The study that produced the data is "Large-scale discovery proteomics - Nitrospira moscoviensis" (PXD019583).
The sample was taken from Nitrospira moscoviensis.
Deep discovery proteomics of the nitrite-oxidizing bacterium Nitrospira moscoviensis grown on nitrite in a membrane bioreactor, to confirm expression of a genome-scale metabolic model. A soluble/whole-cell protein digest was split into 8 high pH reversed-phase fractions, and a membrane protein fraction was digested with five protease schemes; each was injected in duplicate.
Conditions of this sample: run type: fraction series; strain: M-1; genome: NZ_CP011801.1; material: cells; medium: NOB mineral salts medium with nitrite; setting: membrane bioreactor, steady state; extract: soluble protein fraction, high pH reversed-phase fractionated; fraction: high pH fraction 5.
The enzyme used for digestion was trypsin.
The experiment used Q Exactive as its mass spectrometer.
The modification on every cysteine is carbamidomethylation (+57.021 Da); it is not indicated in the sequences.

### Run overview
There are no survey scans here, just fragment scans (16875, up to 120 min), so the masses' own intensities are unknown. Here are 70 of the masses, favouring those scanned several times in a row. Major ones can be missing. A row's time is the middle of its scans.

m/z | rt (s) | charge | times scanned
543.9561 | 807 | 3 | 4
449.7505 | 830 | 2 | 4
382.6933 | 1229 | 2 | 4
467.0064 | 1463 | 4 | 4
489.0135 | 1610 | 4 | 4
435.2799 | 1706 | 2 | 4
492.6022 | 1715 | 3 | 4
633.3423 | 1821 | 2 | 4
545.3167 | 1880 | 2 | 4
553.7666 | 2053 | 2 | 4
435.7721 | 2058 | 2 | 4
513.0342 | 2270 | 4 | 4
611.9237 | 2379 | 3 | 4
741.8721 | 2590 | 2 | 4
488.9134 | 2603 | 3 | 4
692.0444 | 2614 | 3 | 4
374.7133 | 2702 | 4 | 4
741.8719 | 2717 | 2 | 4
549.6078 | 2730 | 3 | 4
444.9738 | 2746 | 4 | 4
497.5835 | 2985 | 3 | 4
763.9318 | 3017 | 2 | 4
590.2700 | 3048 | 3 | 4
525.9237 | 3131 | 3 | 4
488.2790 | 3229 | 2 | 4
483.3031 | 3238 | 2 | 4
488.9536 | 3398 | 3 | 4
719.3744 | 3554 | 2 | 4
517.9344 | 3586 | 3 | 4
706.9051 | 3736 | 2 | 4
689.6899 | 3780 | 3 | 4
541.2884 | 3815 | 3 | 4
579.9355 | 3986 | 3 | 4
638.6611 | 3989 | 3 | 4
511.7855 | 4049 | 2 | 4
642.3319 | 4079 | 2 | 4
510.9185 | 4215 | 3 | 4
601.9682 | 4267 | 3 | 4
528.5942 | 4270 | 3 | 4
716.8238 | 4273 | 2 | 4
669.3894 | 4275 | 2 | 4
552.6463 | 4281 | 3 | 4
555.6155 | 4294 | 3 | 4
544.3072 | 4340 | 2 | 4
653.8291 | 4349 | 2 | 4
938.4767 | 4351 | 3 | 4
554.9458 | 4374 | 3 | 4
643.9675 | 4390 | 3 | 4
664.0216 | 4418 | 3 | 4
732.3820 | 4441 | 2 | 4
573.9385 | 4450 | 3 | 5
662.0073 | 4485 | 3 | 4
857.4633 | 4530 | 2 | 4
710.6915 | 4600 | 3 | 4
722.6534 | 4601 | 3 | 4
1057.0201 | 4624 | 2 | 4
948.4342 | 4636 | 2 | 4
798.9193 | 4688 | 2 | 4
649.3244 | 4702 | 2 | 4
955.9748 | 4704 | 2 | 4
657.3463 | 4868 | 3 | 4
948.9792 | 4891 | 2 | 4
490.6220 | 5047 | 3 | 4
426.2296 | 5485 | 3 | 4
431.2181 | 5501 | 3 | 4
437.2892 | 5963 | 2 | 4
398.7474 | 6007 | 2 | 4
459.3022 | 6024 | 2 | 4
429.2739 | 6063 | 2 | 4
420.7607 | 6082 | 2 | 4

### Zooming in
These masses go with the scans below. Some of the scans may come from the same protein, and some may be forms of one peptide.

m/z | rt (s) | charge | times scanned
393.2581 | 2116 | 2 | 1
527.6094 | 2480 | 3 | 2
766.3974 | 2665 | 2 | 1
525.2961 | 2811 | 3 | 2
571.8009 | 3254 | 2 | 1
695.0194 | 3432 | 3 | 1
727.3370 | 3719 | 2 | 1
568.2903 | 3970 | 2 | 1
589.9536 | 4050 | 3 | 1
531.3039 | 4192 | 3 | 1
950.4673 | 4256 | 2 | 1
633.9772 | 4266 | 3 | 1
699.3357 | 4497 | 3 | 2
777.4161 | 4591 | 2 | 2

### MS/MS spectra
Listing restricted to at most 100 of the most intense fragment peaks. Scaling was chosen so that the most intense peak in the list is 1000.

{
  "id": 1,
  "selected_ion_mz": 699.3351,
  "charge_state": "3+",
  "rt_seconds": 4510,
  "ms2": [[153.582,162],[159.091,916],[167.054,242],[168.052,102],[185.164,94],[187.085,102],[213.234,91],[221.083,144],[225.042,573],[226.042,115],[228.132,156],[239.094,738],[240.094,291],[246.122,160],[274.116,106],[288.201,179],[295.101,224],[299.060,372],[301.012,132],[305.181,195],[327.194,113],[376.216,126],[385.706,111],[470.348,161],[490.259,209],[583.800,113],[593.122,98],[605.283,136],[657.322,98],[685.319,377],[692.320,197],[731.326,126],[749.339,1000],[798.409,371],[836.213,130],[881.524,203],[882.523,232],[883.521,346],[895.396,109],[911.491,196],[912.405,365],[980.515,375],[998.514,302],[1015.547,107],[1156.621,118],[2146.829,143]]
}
Sequence: GDRVQEILSWYGSDNAGTK
Probability: 0.99
Not ruled out: none
Ion assignments:
305.181,y3
376.216,y4
490.259,y5
605.283,y6
692.320,y7
749.339,y8
912.405,y9
685.319,b6
798.409,b7
911.491,b8
998.514,b9
731.326,y8-H2O
980.515,b9-H2O
583.800,b10-H2O^2
228.132,internal-VQ
246.122,internal-SW-CO
274.116,internal-SW
159.091,immonium W

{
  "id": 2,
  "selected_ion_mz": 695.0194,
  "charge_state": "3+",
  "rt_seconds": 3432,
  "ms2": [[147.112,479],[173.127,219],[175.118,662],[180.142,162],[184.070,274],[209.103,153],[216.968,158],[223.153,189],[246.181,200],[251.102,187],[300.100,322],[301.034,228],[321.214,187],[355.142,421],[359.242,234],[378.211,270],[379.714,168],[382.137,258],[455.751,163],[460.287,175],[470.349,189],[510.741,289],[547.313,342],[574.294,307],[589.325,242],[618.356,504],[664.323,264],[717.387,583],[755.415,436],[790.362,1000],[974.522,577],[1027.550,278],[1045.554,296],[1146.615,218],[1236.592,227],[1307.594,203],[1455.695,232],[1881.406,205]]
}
Sequence: RGTASTTDFTAGSIQETLAR
Probability: 0.90
Not ruled out: none
Ion assignments:
175.118,y1
359.242,y3
460.287,y4
589.325,y5
717.387,y6
974.522,y9
1045.554,y10
1146.615,y11
574.294,b6
790.362,b8
1027.550,y10-H2O
510.741,b10-H2O^2

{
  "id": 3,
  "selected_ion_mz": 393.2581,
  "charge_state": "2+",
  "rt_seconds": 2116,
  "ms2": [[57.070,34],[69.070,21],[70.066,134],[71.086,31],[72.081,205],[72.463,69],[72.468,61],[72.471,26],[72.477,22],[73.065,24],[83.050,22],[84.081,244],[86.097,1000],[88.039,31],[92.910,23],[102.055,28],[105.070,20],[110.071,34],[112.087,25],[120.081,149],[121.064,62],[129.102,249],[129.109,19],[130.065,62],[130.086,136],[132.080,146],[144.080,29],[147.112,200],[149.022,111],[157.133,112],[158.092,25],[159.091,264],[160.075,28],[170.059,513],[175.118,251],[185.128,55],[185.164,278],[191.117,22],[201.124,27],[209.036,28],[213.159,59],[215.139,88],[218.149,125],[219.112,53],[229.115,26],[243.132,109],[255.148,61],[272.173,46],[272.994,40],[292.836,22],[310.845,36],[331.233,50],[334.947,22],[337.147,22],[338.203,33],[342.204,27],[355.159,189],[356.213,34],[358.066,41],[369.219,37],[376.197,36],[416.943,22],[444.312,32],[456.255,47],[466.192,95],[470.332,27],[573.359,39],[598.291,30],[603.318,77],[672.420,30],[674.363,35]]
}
Sequence: LVEILAK
Probability: 0.99
Not ruled out: none
Ion assignments:
147.112,y1
218.149,y2
331.233,y3
444.312,y4
573.359,y5
672.420,y6
213.159,b2
342.204,b3
129.102,y1-H2O
130.086,y1-NH3
201.124,y2-NH3
185.164,a2
72.081,immonium V
84.081,immonium K-NH3
86.097,immonium L/I
102.055,immonium E

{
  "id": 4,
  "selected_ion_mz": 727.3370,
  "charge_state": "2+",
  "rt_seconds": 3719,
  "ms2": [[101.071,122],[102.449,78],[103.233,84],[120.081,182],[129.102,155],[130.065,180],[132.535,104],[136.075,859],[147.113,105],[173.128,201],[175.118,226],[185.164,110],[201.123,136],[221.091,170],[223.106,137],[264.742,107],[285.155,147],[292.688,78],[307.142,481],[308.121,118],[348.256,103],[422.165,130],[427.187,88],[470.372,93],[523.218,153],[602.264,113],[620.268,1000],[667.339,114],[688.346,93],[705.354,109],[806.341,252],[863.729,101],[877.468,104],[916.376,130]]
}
Sequence: LSYGVQWPTDCK
Probability: 0.99
Not ruled out: none
Ion assignments:
147.113,y1
307.142,y2
422.165,y3
523.218,y4
620.268,y5
806.341,y6
201.123,b2
129.102,y1-H2O
602.264,y5-H2O
173.128,a2
221.091,internal-YG
285.155,internal-GVQ
308.121,internal-SYG
101.071,immonium Q
136.075,immonium Y

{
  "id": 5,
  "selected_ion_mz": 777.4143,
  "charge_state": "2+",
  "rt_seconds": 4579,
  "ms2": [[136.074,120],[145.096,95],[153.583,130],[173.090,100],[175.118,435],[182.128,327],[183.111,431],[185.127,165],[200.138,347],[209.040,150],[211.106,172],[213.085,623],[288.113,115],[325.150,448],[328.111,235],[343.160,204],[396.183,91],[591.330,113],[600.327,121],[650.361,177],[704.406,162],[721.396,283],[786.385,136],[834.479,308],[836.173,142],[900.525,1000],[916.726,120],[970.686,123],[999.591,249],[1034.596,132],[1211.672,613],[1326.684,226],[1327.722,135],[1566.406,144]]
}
Sequence: QVDPDVPVIMLTAR
Probability: 0.99
Not ruled out: none
Ion assignments:
175.118,y1
591.330,y5
704.406,y6
900.525,y8
999.591,y9
1211.672,y11
1326.684,y12
343.160,b3
211.106,b2-NH3
325.150,b3-H2O
200.138,a2
145.096,internal-TA-CO
173.090,internal-TA
213.085,internal-DP
328.111,internal-DPD

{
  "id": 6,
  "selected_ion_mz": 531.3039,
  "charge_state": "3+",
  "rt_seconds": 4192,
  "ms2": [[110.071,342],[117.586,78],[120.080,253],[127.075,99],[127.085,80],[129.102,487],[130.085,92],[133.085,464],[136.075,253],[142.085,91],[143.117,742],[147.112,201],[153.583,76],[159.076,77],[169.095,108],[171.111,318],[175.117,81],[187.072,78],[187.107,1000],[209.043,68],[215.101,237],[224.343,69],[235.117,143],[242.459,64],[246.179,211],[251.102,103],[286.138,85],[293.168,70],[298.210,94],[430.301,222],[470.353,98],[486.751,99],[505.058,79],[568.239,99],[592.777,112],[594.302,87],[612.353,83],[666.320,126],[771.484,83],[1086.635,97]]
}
Sequence: AVTPHSDIDLIALVK
Probability: 0.99
Not ruled out: none
Ion assignments:
147.112,y1
246.179,y2
430.301,y4
771.484,y7
1086.635,y10
612.353,y11^2
171.111,b2
129.102,y1-H2O
130.085,y1-NH3
143.117,a2
298.210,internal-LIA
110.071,immonium H

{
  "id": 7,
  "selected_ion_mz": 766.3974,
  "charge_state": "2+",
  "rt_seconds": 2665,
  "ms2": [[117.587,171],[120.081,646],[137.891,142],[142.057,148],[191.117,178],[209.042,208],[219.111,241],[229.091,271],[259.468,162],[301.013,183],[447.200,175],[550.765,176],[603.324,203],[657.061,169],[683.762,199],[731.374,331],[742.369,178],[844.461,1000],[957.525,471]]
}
Sequence: FANNQIIQNVNTR
Probability: 0.90
Not ruled out: none
Ion assignments:
603.324,y5
731.374,y6
844.461,y7
219.111,b2
447.200,b4
191.117,a2
229.091,internal-NN
120.081,immonium F

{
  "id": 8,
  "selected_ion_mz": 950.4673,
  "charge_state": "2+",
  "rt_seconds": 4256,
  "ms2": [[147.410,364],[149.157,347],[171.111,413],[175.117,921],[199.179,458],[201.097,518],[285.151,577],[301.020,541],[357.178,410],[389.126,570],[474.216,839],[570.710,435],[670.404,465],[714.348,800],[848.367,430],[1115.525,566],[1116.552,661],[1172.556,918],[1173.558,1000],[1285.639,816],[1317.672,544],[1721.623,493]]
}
Sequence: SEDGILLGGLCAPEHGFK
Probability: 0.90
Not ruled out: none
Ion assignments:
714.348,y6
1172.556,y11
1285.639,y12
389.126,b4
1115.525,b11
1173.558,y11+i

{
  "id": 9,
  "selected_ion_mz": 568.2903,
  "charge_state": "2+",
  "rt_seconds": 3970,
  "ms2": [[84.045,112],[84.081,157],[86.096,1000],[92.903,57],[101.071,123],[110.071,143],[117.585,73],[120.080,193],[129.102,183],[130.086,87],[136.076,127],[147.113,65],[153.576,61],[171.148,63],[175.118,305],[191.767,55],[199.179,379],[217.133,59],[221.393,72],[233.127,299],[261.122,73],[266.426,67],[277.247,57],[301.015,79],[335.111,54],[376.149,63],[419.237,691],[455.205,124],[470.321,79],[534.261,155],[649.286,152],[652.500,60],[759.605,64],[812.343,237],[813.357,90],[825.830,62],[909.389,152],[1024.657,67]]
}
Sequence: LIPYDDPFR
Probability: 0.99
Not ruled out: none
Ion assignments:
175.118,y1
419.237,y3
534.261,y4
649.286,y5
812.343,y6
909.389,y7
455.205,y7^2
199.179,a2
233.127,internal-PY-CO
261.122,internal-PY
376.149,internal-PYD
86.096,immonium L/I
120.080,immonium F
136.076,immonium Y

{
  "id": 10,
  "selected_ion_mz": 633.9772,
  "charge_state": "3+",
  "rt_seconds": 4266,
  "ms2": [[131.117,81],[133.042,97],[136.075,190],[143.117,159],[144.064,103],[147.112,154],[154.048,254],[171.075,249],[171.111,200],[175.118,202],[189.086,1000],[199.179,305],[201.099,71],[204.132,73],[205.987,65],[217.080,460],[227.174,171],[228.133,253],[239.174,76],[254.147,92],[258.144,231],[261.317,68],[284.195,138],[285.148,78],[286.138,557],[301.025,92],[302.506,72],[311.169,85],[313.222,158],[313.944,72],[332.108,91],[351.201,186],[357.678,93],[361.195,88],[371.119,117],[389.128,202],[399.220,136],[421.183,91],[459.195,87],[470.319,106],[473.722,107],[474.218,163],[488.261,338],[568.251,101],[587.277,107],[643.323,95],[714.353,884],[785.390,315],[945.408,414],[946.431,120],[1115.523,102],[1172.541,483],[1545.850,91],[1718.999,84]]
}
The same neutral mass as scan 8, in a different charge state and at about the same time. Recurring here: that scan's b4, b11, y6 and y11.
Sequence: SEDGILLGGLCAPEHGFK
Probability: 0.99
Not ruled out: none
Ion assignments:
147.112,y1
351.201,y3
488.261,y4
714.353,y6
357.678,y6^2
945.408,y8
1172.541,y11
643.323,y12^2
217.080,b2
332.108,b3
389.128,b4
785.390,b8
1115.523,b11
371.119,b4-H2O
189.086,a2
143.117,internal-GI-CO
171.111,internal-GI
199.179,internal-IL-CO
227.174,internal-IL
228.133,internal-LGG
284.195,internal-GIL
286.138,internal-DGI
399.220,internal-DGIL
421.183,internal-PEHG
568.251,internal-PEHGF
133.042,immonium C(cam)

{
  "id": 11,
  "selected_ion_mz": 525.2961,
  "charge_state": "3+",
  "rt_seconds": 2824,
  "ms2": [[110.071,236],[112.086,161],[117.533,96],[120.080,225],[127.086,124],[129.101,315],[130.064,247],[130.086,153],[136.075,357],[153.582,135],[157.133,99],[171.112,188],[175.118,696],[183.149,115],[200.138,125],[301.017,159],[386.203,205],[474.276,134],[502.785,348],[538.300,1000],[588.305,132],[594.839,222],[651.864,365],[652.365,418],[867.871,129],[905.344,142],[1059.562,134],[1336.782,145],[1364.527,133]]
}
Sequence: TGLNIAGPPPRPLDR
Probability: 0.90
Not ruled out: none
Ion assignments:
175.118,y1
474.276,y8^2
502.785,y9^2
538.300,y10^2
594.839,y11^2
651.864,y12^2
386.203,b4
171.112,internal-GL
112.086,immonium R-NH3
652.365,y12^2+i

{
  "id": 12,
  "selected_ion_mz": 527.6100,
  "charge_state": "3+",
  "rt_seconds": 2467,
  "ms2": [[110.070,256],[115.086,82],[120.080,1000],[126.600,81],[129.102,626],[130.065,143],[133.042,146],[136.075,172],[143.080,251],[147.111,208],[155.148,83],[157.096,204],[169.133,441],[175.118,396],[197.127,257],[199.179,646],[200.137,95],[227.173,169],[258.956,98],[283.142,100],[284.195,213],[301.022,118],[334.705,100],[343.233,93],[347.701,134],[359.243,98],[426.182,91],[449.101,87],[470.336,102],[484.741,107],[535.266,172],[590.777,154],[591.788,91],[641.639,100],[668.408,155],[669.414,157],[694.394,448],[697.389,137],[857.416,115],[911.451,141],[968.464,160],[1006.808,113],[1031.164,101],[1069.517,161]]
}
Sequence: ILGVETGGCPHTAIR
Probability: 0.99
Not ruled out: none
Ion assignments:
175.118,y1
359.243,y3
694.394,y6
347.701,y6^2
911.451,y8
968.464,y9
484.741,y9^2
1069.517,y10
535.266,y10^2
227.173,b2
284.195,b3
590.777,y11-H2O^2
199.179,a2
110.070,immonium H
133.042,immonium C(cam)

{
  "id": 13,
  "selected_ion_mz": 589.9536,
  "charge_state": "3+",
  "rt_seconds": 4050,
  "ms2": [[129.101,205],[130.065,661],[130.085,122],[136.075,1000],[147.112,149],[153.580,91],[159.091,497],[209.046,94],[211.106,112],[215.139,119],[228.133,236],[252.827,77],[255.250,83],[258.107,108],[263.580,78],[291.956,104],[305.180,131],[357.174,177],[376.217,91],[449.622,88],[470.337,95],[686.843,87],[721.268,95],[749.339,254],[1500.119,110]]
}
Relative to scan 1, the neutral mass is about 328.14 Da lighter. Recurring here: that scan's y3, y4 and y8. Shifted by that mass: that scan's b6 to 357.174 (b3 here).
Sequence: VQEILSWYGSDNAGTK
Probability: 0.90
Not ruled out: none
Ion assignments:
147.112,y1
305.180,y3
376.217,y4
749.339,y8
228.133,b2
357.174,b3
129.101,y1-H2O
130.085,y1-NH3
211.106,b2-NH3
258.107,internal-QE
136.075,immonium Y
159.091,immonium W

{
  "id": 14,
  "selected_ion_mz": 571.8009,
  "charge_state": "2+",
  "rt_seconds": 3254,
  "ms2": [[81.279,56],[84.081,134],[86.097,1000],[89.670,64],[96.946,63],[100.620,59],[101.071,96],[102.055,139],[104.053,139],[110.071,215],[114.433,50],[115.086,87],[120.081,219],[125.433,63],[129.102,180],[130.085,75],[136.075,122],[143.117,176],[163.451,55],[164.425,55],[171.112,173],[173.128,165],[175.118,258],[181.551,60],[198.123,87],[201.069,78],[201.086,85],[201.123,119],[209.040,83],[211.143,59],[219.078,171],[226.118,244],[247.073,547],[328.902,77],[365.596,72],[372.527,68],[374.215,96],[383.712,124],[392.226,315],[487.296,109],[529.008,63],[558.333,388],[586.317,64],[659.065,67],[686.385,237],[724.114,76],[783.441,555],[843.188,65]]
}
Sequence: MDLPQALAQR
Probability: 0.99
Not ruled out: none
Ion assignments:
175.118,y1
374.215,y3
487.296,y4
558.333,y5
686.385,y6
783.441,y7
392.226,y7^2
247.073,b2
383.712,y7-NH3^2
219.078,a2
198.123,internal-PQ-CO
211.143,internal-LP
226.118,internal-PQ
86.097,immonium L/I
101.071,immonium Q
104.053,immonium M

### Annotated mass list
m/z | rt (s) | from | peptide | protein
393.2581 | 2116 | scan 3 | LVEILAK | manB
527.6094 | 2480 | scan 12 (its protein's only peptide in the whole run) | ILGVETGGCPHTAIR | ureG (rests on one peptide)
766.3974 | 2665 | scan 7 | FANNQIIQNVNTR | Putative Peptidase U62, TldE-like (A0A0K2GJR6)
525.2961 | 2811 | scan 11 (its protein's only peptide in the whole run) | TGLNIAGPPPRPLDR | Putative quinol-cytochrome c reductase, iron sulfur subunit (A0A0K2GAT1) (rests on one peptide)
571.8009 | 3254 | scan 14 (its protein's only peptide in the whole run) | MDLPQALAQR | Putative Regulatory protein Crp (A0A0K2GKB0) (rests on one peptide)
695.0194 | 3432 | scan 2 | RGTASTTDFTAGSIQETLAR | Putative Peptidase U62, TldE-like (A0A0K2GJR6)
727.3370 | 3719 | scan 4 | LSYGVQWPTDCK | lepB
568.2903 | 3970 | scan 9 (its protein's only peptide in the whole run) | LIPYDDPFR | Glycosyltransferase RgtA/B/C/D-like domain-containing protein (A0A0K2GGM0) (rests on one peptide)
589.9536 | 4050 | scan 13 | VQEILSWYGSDNAGTK | fbaB
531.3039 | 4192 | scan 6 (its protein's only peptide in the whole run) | AVTPHSDIDLIALVK | Polymerase nucleotidyl transferase domain-containing protein (A0A0K2GAX1) (rests on one peptide)
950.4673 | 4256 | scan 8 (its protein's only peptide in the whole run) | SEDGILLGGLCAPEHGFK | Uncharacterized protein (A0A0K2GD89) (rests on one peptide)
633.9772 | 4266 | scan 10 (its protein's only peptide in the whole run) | SEDGILLGGLCAPEHGFK | Uncharacterized protein (A0A0K2GD89) (rests on one peptide)
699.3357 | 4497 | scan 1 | GDRVQEILSWYGSDNAGTK | fbaB
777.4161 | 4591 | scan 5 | QVDPDVPVIMLTAR | atoC

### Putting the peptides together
- Scans 1 and 13: 2 peptides of fructose-bisphosphate aldolase (fbaB, A0A0K2GFX6). These scans cover residues 2-20 of its 307 residues.
- Scans 2 and 7: 2 peptides of Putative Peptidase U62, TldE-like (NITMOv2_4830, A0A0K2GJR6). These scans cover residues 49-61 and 75-94 of its 448 residues.